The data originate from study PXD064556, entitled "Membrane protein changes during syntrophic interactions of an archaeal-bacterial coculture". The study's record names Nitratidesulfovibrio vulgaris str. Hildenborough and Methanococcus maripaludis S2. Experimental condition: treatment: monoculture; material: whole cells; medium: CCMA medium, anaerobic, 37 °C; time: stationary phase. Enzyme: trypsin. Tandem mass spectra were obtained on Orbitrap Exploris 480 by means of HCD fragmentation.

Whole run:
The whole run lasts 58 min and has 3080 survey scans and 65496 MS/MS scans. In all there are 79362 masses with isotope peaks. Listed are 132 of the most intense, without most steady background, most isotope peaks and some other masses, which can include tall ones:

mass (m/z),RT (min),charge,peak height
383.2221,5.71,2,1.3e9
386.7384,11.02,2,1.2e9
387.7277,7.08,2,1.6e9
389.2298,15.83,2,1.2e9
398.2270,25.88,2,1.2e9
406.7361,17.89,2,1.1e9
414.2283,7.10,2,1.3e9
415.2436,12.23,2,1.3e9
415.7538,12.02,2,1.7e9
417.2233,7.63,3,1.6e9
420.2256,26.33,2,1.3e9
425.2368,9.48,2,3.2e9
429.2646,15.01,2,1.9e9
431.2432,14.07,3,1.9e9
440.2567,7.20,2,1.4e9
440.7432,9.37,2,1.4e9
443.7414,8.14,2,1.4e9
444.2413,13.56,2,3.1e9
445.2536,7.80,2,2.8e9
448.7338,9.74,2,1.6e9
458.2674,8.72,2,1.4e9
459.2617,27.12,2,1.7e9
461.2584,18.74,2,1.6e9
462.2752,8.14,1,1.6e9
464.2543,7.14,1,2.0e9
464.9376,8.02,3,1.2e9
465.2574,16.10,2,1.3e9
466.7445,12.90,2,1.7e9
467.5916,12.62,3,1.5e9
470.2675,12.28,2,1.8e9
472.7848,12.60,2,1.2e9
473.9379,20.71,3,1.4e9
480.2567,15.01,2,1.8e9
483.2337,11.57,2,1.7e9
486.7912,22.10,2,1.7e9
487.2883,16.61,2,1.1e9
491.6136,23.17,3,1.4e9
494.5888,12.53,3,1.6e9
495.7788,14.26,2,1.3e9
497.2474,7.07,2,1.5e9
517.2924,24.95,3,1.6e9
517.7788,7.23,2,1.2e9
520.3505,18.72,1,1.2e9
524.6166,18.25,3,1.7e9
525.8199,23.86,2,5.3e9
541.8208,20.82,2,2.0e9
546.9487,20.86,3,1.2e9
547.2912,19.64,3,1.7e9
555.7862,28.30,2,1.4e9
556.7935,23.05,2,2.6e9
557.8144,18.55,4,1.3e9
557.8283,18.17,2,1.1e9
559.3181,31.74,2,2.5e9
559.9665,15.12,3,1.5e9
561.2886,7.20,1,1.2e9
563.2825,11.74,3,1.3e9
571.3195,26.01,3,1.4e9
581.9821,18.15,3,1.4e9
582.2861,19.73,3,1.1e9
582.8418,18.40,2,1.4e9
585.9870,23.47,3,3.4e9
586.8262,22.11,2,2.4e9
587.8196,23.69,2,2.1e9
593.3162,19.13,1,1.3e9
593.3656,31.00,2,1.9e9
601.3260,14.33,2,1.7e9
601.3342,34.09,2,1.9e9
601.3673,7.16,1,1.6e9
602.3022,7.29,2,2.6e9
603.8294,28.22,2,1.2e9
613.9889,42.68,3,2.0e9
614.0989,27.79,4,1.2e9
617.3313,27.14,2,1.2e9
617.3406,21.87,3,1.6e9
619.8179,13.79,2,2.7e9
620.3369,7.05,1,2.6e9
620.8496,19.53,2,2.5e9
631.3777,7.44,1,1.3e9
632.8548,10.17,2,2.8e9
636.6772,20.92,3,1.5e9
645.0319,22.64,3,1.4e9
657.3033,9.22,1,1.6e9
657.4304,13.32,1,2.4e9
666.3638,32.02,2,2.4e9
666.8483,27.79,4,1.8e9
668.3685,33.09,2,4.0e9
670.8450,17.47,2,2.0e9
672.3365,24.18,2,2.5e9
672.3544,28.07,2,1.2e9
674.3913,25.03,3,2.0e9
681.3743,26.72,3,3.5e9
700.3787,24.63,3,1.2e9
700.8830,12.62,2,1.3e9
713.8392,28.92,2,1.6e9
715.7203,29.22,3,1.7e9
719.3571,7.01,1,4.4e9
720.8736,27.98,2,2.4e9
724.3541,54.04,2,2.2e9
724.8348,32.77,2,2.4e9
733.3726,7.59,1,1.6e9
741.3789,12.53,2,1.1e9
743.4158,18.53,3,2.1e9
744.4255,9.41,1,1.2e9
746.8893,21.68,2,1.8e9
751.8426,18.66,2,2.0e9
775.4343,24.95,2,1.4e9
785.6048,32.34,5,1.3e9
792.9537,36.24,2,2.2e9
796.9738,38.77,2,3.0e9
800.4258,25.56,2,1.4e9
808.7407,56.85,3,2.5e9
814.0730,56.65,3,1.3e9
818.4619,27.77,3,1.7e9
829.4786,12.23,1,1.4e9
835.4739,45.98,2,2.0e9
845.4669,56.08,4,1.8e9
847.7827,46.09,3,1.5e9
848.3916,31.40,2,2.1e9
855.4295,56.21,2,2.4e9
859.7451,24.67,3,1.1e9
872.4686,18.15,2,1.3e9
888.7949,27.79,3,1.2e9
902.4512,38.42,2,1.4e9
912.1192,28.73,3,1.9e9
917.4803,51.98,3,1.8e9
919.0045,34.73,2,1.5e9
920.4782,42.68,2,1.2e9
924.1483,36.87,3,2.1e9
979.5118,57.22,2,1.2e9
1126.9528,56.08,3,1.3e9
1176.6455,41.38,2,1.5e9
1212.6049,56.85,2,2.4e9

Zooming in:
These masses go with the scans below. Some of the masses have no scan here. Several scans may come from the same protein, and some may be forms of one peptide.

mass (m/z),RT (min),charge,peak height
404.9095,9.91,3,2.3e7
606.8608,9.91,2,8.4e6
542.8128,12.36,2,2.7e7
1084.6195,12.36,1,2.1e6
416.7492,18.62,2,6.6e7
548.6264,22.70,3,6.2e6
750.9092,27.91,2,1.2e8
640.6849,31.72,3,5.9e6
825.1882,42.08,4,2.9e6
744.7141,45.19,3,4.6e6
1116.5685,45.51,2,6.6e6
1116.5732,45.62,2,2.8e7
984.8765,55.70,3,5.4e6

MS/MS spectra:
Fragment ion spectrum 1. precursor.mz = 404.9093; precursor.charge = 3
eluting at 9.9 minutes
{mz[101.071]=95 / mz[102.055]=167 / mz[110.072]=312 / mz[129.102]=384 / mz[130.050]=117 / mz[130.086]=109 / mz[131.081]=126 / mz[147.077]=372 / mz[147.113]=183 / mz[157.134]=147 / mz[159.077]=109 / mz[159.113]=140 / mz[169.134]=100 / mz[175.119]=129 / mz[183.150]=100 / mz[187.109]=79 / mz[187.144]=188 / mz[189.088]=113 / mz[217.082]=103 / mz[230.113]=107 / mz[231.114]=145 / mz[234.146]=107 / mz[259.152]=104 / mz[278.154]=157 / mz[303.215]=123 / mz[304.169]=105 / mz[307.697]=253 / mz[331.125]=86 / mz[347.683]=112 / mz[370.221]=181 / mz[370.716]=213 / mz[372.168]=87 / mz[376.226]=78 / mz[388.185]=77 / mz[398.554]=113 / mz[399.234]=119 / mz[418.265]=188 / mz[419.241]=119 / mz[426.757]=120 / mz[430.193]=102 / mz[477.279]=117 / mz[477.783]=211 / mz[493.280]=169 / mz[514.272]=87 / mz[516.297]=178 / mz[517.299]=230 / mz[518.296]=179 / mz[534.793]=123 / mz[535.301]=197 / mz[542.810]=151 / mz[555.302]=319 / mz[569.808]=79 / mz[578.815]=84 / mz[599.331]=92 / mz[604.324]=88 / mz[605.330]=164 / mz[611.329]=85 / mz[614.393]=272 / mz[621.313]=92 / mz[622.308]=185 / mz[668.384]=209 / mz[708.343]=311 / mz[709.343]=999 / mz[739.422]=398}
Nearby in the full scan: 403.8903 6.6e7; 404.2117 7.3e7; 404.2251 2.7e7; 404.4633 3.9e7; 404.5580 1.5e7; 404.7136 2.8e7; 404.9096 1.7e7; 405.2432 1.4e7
Fragment matches: 129.102 is y1-H2O+; 110.072 is imm H; 614.393 is y6+; 307.697 is y6++; 418.265 is y4+; 147.113 is y1+; 493.280 is y9++; 542.810 is y10++; 399.234 is precursor-NH3+++; 130.086 is y1-NH3+; 234.146 is y2+; 599.331 is b5+; 376.226 is y7++
Putative peptide: KVYAHPVALSK [confident, 99%]

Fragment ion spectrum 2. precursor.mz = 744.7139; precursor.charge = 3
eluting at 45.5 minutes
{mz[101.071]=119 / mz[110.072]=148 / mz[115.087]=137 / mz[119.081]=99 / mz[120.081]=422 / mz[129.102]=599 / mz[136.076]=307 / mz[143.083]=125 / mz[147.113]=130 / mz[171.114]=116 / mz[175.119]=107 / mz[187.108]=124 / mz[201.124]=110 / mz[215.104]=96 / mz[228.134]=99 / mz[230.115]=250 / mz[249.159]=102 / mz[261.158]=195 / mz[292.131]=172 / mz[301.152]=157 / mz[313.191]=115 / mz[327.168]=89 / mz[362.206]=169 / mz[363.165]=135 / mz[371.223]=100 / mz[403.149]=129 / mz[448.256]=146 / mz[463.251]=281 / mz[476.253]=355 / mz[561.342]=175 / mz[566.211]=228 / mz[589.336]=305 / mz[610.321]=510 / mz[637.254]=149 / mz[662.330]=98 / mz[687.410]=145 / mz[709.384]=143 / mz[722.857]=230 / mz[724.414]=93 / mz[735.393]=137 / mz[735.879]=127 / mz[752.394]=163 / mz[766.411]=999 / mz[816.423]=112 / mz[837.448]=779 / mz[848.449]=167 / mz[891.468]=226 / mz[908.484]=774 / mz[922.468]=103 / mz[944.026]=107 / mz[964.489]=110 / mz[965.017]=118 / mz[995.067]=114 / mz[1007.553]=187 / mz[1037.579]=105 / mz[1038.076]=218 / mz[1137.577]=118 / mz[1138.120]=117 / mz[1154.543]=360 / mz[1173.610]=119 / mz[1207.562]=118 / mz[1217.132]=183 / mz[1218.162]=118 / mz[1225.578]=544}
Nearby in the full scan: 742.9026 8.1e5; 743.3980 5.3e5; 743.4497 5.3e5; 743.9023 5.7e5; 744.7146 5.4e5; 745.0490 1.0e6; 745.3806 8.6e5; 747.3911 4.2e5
Fragment matches: 766.411 is y7+; 837.448 is y8+; 908.484 is y9+; 129.102 is y1-H2O+; 1225.578 is b12+; 610.321 is y5+; 120.081 is imm F; 1154.543 is b11+; 476.253 is b5+; 136.076 is imm Y; 589.336 is b6+; 463.251 is y4+; 891.468 is y9-NH3+; 261.158 is y2+; 1007.553 is y10+; 561.342 is a6+; 292.131 is b3+; 362.206 is y3+; 752.394 is b7+; 448.256 is a5+; 709.384 is y6+; 115.087 is int(AA-CO); 363.165 is b4+; 147.113 is y1+; 403.149 is int(SEAD); 143.083 is int(AA); 1207.562 is b12-H2O+; 171.114 is int(AV); 228.134 is int(AGV)
Putative peptide: YGAALIYSEADAVAAGVFTTNK [confident, 99%]

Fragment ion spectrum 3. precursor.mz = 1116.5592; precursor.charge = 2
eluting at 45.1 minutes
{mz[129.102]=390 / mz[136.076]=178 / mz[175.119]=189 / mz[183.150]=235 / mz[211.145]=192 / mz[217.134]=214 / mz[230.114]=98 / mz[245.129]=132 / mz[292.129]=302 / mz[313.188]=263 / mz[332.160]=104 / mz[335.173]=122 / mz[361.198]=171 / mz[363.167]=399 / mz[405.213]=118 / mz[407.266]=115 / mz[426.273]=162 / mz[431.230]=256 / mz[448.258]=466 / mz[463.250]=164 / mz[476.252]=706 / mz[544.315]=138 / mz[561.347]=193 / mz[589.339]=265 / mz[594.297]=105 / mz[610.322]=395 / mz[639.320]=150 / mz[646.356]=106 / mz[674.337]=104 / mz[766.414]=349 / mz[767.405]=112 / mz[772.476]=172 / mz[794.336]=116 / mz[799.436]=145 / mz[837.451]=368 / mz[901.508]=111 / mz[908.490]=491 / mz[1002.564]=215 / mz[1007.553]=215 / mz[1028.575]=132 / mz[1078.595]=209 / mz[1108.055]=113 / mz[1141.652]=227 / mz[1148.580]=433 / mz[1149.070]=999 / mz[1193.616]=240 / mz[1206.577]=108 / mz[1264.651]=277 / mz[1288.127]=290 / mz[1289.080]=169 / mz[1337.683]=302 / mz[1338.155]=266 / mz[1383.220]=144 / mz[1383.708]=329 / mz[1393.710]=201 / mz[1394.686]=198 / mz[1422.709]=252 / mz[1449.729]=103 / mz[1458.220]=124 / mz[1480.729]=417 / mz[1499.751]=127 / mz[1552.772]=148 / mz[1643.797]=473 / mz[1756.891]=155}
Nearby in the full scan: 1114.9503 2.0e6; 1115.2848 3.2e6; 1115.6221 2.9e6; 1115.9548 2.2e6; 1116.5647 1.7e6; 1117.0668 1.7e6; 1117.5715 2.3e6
Same neutral mass as scan 2, at another charge and at about the same time. Recurring here: that scan's b5+, b6+, y4+, y5+, y7+, y8+, y9+ and y10+.
Fragment matches: 476.252 is b5+; 908.490 is y9+; 1643.797 is y16+; 448.258 is a5+; 1480.729 is y15+; 363.167 is b4+; 610.322 is y5+; 129.102 is y1-H2O+; 837.451 is y8+; 766.414 is y7+; 292.129 is b3+; 1264.651 is y13+; 589.339 is b6+; 313.188 is int(GAAL); 1193.616 is y12+; 1007.553 is y10+; 1078.595 is y11+; 1393.710 is y14+; 136.076 is imm Y; 463.250 is y4+; 1756.891 is y17+; 335.173 is a4+; 405.213 is int(GVFT); 1108.055 is precursor-NH3++
Putative peptide: YGAALIYSEADAVAAGVFTTNK [probable, 90%]

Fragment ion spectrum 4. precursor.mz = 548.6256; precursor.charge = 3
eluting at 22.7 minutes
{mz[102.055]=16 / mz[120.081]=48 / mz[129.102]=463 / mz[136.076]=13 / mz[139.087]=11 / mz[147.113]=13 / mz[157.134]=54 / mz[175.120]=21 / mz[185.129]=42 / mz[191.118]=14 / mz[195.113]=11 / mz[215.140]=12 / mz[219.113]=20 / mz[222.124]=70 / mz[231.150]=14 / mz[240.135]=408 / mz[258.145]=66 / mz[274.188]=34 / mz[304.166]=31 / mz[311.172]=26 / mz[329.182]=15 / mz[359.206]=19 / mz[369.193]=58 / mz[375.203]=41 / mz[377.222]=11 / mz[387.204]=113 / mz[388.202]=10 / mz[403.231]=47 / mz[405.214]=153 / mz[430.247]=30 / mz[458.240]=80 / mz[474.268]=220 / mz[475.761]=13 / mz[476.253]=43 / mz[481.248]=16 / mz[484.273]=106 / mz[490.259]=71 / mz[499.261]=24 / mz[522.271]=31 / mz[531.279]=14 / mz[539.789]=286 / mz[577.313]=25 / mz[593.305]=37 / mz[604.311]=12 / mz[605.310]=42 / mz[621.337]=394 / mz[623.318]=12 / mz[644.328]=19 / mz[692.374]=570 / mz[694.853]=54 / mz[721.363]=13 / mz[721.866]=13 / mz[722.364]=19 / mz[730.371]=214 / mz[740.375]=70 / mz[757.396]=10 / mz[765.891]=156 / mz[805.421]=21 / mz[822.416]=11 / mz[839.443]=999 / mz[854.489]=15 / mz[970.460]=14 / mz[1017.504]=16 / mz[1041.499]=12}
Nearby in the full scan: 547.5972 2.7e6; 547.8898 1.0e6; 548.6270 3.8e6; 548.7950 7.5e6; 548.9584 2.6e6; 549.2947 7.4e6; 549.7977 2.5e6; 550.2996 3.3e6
Fragment matches: none made
Putative peptide: no peptide assigned
Seems to contain ions of: EKFAFAERV (2+), giving 258.145 is b2+; 274.188 is y2+; 403.231 is y3+; 405.214 is b3+; 474.268 is y4+; 476.253 is b4+; 621.337 is y5+; 623.318 is b5+; 692.374 is y6+; 839.443 is y7+

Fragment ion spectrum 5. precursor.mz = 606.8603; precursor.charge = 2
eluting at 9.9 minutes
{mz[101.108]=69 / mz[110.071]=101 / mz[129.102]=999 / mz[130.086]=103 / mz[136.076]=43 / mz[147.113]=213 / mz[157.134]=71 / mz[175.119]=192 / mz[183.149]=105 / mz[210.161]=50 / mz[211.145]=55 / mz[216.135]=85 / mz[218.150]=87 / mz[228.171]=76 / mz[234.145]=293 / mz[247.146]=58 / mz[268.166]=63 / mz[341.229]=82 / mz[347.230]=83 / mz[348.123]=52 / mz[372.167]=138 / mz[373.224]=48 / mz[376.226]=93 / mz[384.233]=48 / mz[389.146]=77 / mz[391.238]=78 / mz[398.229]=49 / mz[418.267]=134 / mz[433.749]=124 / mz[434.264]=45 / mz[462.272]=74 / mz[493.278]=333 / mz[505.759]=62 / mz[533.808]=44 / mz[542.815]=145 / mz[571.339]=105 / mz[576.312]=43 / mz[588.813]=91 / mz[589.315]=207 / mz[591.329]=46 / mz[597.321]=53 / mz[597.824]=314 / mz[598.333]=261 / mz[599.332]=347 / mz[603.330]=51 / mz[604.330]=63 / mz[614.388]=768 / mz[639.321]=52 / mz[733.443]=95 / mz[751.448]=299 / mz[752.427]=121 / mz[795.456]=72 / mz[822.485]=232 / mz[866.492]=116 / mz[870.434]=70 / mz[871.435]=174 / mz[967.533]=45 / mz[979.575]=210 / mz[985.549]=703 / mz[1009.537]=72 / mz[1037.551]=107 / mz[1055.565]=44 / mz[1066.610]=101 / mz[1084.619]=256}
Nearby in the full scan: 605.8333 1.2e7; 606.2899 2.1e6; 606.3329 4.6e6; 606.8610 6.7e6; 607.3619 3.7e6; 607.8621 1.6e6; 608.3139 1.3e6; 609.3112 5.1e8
Same neutral mass as scan 1, at another charge and at about the same time. The peaks in common include scan 1's b5+, y1+, y2+, y4+, y6+, y7++, y9++ and y10++.
Fragment matches: 129.102 is y1-H2O+; 614.388 is y6+; 985.549 is y9+; 599.332 is b5+; 493.278 is y9++; 751.448 is y7+; 234.145 is y2+; 1084.619 is y10+; 822.485 is y8+; 147.113 is y1+; 979.575 is b9+; 542.815 is y10++; 372.167 is int(YAH); 418.267 is y4+; 433.749 is b8++; 866.492 is b8+; 571.339 is a5+; 130.086 is y1-NH3+; 110.071 is imm H; 1066.610 is b10+; 733.443 is y7-H2O+; 376.226 is y7++; 216.135 is y2-H2O+; 347.230 is y3+; 391.238 is b3+; 228.171 is b2+; 462.272 is b4+; 795.456 is b7+; 101.108 is a1+; 268.166 is int(PVA); 211.145 is b2-NH3+; 210.161 is b2-H2O+; 398.229 is b7++; 373.224 is b3-H2O+; 967.533 is y9-H2O+; 533.808 is b10++; 136.076 is imm Y
Putative peptide: KVYAHPVALSK [confident, 99%]

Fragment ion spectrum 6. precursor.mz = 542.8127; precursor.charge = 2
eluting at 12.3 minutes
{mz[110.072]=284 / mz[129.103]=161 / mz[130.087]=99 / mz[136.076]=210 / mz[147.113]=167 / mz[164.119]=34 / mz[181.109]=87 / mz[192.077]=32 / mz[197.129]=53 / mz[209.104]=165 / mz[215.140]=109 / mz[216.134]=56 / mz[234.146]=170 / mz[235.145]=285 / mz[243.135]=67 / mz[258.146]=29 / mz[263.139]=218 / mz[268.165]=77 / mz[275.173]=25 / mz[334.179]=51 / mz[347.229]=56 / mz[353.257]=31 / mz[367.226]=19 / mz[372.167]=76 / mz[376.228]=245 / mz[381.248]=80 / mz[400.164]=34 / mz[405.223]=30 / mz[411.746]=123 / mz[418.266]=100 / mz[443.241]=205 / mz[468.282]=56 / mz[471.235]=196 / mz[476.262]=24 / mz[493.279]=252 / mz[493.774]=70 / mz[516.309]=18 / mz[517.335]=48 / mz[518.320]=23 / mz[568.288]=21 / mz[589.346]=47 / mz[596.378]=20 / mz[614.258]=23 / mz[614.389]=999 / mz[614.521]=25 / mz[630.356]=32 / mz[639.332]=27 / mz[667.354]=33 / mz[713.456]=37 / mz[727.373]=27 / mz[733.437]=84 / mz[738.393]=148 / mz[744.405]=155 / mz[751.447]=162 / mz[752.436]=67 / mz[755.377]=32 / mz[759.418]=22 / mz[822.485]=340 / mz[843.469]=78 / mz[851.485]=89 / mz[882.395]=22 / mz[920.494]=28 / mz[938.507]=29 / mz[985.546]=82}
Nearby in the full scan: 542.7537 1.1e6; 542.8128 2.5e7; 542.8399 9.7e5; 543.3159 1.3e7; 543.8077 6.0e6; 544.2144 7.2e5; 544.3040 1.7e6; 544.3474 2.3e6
Compared with scan 5, this peptide measures about 128.10 Da lighter. Shared peaks include scan 5's y3+, y4+, y6+, y7+, y7++, y8+, y9+ and y9++. Shifted by that mass: scan 5's b3+ to 263.139 (b2+ here), b4+ to 334.179 (b3+ here), b5+ to 471.235 (b4+ here), b7+ to 667.354 (b6+ here), b8+ to 738.393 (b7+ here).
Fragment matches: 614.389 is y6+; 822.485 is y8+; 235.145 is a2+; 110.072 is imm H; 493.279 is y9++; 376.228 is y7++; 263.139 is b2+; 136.076 is imm Y; 443.241 is a4+; 471.235 is b4+; 234.146 is y2+; 147.113 is y1+; 209.104 is int(AH); 751.447 is y7+; 129.103 is y1-H2O+; 738.393 is b7+; 411.746 is y8++; 418.266 is y4+; 130.087 is y1-NH3+; 851.485 is b8+; 181.109 is int(AH-CO); 733.437 is y7-H2O+; 985.546 is y9+; 381.248 is int(PVAL); 268.165 is int(PVA); 372.167 is int(YAH); 216.134 is y2-H2O+; 468.282 is int(PVALS); 347.229 is y3+; 197.129 is int(PV); 334.179 is b3+; 517.335 is y5+; 667.354 is b6+; 405.223 is int(AHPV); 938.507 is b9+; 920.494 is b9-H2O+; 568.288 is b5+; 596.378 is y6-H2O+; 367.226 is y7-H2O++
Putative peptide: VYAHPVALSK [confident, 99%]

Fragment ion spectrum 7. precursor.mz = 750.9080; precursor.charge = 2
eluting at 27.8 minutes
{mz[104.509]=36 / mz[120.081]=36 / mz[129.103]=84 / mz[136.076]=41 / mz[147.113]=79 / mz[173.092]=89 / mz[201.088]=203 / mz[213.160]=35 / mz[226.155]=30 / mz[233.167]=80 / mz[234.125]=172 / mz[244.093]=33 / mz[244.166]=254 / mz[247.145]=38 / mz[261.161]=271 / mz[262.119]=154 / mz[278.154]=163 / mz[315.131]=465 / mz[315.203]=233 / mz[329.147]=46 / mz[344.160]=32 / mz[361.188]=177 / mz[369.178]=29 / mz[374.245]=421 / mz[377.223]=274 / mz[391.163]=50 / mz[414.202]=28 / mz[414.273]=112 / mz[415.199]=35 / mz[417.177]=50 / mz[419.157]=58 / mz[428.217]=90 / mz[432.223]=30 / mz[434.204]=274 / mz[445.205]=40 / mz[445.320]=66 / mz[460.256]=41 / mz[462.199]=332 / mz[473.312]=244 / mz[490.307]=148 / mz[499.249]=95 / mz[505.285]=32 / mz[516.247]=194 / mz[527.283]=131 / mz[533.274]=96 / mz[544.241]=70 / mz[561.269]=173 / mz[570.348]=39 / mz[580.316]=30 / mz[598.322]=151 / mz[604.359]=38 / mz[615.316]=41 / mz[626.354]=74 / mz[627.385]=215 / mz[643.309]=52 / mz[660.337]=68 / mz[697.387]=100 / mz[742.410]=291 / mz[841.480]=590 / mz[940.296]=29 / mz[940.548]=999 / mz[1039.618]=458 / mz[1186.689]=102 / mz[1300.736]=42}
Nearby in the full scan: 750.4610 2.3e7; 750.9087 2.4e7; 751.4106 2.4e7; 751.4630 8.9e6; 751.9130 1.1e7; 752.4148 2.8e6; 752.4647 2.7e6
Fragment matches: 940.548 is y10+; 841.480 is y9+; 315.131 is b3+; 1039.618 is y11+; 462.199 is b4+; 742.410 is y8+; 434.204 is a4+; 244.166 is y2+; 315.203 is y3+; 627.385 is y7+; 201.088 is b2+; 361.188 is int(NFV); 561.269 is b5+; 234.125 is int(NF-CO); 262.119 is int(NF); 414.273 is y4+; 1186.689 is y12+; 533.274 is a5+; 173.092 is a2+; 129.103 is y1-H2O+; 147.113 is y1+; 544.241 is b5-NH3+; 660.337 is b6+; 643.309 is b6-NH3+; 391.163 is int(ENF); 329.147 is int(VDGG); 1300.736 is y13+; 460.256 is int(NFVV); 247.145 is int(FV); 120.081 is imm F; 244.093 is int(EN); 226.155 is y2-H2O+
Putative peptide: AENFVVVDGGVVAPK [confident, 99%]

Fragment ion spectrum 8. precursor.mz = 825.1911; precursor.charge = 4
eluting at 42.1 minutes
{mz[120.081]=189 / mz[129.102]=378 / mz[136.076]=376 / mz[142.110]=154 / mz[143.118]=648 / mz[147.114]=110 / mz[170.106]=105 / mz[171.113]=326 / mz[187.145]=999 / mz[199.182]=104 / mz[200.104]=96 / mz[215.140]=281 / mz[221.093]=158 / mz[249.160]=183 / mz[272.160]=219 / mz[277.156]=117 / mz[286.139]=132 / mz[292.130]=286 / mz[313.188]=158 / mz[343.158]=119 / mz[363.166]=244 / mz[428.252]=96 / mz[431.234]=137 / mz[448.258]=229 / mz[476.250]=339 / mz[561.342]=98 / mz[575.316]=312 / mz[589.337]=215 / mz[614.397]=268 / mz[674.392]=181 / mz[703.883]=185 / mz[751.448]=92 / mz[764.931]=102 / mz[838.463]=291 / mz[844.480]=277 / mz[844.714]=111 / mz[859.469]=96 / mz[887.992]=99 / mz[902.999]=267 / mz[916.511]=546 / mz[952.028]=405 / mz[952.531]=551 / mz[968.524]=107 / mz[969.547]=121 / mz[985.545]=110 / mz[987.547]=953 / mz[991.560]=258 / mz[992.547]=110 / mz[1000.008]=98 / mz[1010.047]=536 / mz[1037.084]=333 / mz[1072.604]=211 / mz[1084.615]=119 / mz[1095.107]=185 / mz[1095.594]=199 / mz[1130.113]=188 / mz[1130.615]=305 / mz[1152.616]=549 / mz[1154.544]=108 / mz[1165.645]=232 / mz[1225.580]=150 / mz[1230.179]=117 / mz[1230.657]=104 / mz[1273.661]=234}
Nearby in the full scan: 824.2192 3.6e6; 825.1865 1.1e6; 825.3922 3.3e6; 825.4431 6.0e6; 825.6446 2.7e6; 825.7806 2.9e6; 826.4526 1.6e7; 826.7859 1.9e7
Against scan 2, this peptide measures about 1065.62 Da heavier. Shared peaks include that scan's b3+, b4+, b5+, b6+, b11+, b12+ and y1+.
Fragment matches: 987.547 is y19++; 143.118 is int(AV-CO); 952.531 is y18++ 13C; 916.511 is y17++; 952.028 is y18++; 129.102 is y1-H2O+; 136.076 is imm Y; 476.250 is b5+; 1037.084 is y20++; 171.113 is int(AV); 1130.615 is y22++ 13C; 838.463 is y15++; 292.130 is b3+; 614.397 is y6+; 363.166 is b4+; 1273.661 is y25++; 1165.645 is y23++; 448.258 is a5+; 272.160 is int(ALS); 589.337 is b6+; 1072.604 is y21++; 120.081 is imm F; 1130.113 is y22++; 249.160 is int(IY-CO); 221.093 is b2+; 313.188 is int(GAAL); 1225.580 is b12+; 286.139 is int(DAV); 1084.615 is y10+; 277.156 is int(IY); 147.114 is y1+; 985.545 is y9+; 1154.544 is b11+; 968.524 is y9-NH3+; 764.931 is y14++; 887.992 is y16++; 561.342 is a6+; 200.104 is int(GAA); 751.448 is y7+
Putative peptide: YGAALIYSEADAVAAGVFTTNKVYAHPVALSK [confident, 99%]

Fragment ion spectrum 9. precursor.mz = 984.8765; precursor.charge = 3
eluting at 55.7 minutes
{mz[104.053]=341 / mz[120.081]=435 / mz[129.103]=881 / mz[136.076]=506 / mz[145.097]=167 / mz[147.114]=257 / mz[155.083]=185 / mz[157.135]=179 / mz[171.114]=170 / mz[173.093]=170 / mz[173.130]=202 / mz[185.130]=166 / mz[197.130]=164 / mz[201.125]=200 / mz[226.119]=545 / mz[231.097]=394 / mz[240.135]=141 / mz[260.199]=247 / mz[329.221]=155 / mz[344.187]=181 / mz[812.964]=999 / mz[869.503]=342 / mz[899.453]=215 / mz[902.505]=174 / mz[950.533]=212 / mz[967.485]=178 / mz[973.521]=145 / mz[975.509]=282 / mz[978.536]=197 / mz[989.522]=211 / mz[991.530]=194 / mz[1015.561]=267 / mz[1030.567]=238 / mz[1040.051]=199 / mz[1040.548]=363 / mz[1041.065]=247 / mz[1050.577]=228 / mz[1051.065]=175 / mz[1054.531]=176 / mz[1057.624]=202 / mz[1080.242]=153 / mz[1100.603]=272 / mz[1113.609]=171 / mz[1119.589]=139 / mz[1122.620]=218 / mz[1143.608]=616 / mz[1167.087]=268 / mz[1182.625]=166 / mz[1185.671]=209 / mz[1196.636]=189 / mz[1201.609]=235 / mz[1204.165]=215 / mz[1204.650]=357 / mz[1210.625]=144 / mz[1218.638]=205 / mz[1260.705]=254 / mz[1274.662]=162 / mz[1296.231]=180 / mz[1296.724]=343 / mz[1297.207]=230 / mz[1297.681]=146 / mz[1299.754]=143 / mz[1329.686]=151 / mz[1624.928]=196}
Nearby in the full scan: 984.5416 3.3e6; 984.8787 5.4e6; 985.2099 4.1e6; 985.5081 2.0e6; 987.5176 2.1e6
Fragment matches: none made
Putative peptide: no confident match

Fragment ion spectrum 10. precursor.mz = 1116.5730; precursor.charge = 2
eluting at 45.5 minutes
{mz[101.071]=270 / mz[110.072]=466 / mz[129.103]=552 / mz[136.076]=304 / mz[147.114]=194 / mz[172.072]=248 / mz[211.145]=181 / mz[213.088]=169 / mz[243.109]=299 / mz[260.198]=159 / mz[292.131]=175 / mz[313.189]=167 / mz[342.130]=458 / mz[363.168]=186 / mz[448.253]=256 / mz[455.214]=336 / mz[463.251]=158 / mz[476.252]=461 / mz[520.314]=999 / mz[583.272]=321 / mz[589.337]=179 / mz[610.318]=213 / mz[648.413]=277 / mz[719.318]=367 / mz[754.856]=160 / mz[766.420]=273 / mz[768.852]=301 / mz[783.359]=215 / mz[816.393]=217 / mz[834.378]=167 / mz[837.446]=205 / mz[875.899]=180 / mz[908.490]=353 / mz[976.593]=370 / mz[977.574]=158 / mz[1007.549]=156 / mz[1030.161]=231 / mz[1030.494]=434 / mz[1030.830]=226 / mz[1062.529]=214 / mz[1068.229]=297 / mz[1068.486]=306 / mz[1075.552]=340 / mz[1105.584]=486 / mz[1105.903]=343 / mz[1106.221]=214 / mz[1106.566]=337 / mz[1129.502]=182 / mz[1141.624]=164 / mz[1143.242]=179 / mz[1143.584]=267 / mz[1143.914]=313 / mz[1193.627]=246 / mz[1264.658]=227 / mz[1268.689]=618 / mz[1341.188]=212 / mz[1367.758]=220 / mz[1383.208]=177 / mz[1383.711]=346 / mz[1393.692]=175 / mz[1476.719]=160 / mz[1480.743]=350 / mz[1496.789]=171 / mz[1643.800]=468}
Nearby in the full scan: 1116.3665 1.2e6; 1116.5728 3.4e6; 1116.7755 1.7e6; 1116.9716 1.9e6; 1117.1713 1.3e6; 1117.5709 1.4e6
The same neutral mass as scan 2, at another charge and at about the same time. The peaks in common include scan 2's b6+, y1+, y4+, y5+, y7+, y8+, y9+ and y10+.
Fragment matches: 129.103 is y1-H2O+; 1643.800 is y16+; 476.252 is b5+; 908.490 is y9+; 1480.743 is y15+; 136.076 is imm Y; 766.420 is y7+; 1193.627 is y12+; 1264.658 is y13+; 610.318 is y5+; 837.446 is y8+; 147.114 is y1+; 363.168 is b4+; 589.337 is b6+; 1393.692 is y14+; 292.131 is b3+; 313.189 is int(GAAL); 463.251 is y4+; 1007.549 is y10+
Putative peptide: YGAALIYSEADAVAAGVFTTNK [confident, 99%]

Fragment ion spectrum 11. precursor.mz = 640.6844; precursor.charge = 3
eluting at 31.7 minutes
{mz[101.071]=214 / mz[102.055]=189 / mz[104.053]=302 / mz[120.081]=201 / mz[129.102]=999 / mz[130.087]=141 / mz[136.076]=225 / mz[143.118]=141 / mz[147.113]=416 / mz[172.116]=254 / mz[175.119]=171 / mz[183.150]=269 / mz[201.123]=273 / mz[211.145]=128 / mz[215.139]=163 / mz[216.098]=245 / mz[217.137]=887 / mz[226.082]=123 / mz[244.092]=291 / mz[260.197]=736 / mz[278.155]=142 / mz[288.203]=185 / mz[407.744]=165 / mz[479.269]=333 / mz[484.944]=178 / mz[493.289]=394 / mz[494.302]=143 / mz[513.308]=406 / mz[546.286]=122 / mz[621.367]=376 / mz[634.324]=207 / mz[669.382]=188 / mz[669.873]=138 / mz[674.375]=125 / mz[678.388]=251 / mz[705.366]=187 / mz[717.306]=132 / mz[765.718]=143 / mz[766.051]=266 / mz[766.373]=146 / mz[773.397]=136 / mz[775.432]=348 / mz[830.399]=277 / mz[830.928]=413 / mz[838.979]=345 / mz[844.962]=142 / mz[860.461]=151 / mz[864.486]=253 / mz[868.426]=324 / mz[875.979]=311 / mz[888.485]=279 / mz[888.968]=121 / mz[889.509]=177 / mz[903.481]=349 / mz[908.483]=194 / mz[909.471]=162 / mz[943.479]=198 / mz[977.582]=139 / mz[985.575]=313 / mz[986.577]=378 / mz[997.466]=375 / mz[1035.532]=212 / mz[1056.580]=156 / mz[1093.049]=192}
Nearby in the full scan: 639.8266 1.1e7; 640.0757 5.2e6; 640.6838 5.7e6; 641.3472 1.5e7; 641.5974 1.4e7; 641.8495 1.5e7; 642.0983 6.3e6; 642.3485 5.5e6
Fragment matches: 129.102 is y1-H2O+; 260.197 is y2+; 147.113 is y1+; 830.928 is b14++; 621.367 is y5+; 903.481 is y15++; 838.979 is y14++; 244.092 is b2+; 830.399 is b7+; 864.486 is y7+; 216.098 is a2+; 120.081 is imm F; 943.479 is b8+; 102.055 is imm E; 130.087 is y1-NH3+; 977.582 is y8+; 773.397 is b13++; 717.306 is b6+; 226.082 is b2-H2O+
Putative peptide: NESEKEILIDKFVDLK [confident, 99%]
Another precursor seems to contribute: IRISKTDLEGKNPLEYALQDMK (4+), giving 278.155 is y2+; 634.324 is y5+; 705.366 is y6+; 868.426 is y7+; 997.466 is y8+

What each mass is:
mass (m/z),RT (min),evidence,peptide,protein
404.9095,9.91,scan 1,KVYAHPVALSK,argJ
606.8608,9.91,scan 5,KVYAHPVALSK,argJ
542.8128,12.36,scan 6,VYAHPVALSK,argJ
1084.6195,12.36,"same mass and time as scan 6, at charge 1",VYAHPVALSK,argJ
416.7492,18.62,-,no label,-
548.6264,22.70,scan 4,no label,-
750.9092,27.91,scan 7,AENFVVVDGGVVAPK,argJ
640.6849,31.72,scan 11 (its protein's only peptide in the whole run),NESEKEILIDKFVDLK,ATP/GTP-binding site motif A (P-loop) (Q6LYT8) (rests on one peptide)
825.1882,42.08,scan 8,YGAALIYSEADAVAAGVFTTNKVYAHPVALSK,argJ
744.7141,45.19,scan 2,YGAALIYSEADAVAAGVFTTNK,argJ
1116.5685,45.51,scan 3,YGAALIYSEADAVAAGVFTTNK,argJ
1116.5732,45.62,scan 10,YGAALIYSEADAVAAGVFTTNK,argJ
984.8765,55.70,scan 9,no label,-

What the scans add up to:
- Scans 1, 2, 3, 5, 6, 7, 8 and 10: 5 peptides of Glutamate N-acetyltransferase (argJ, P62065). These scans cover residues 2-16 and 28-59 of its 408 residues.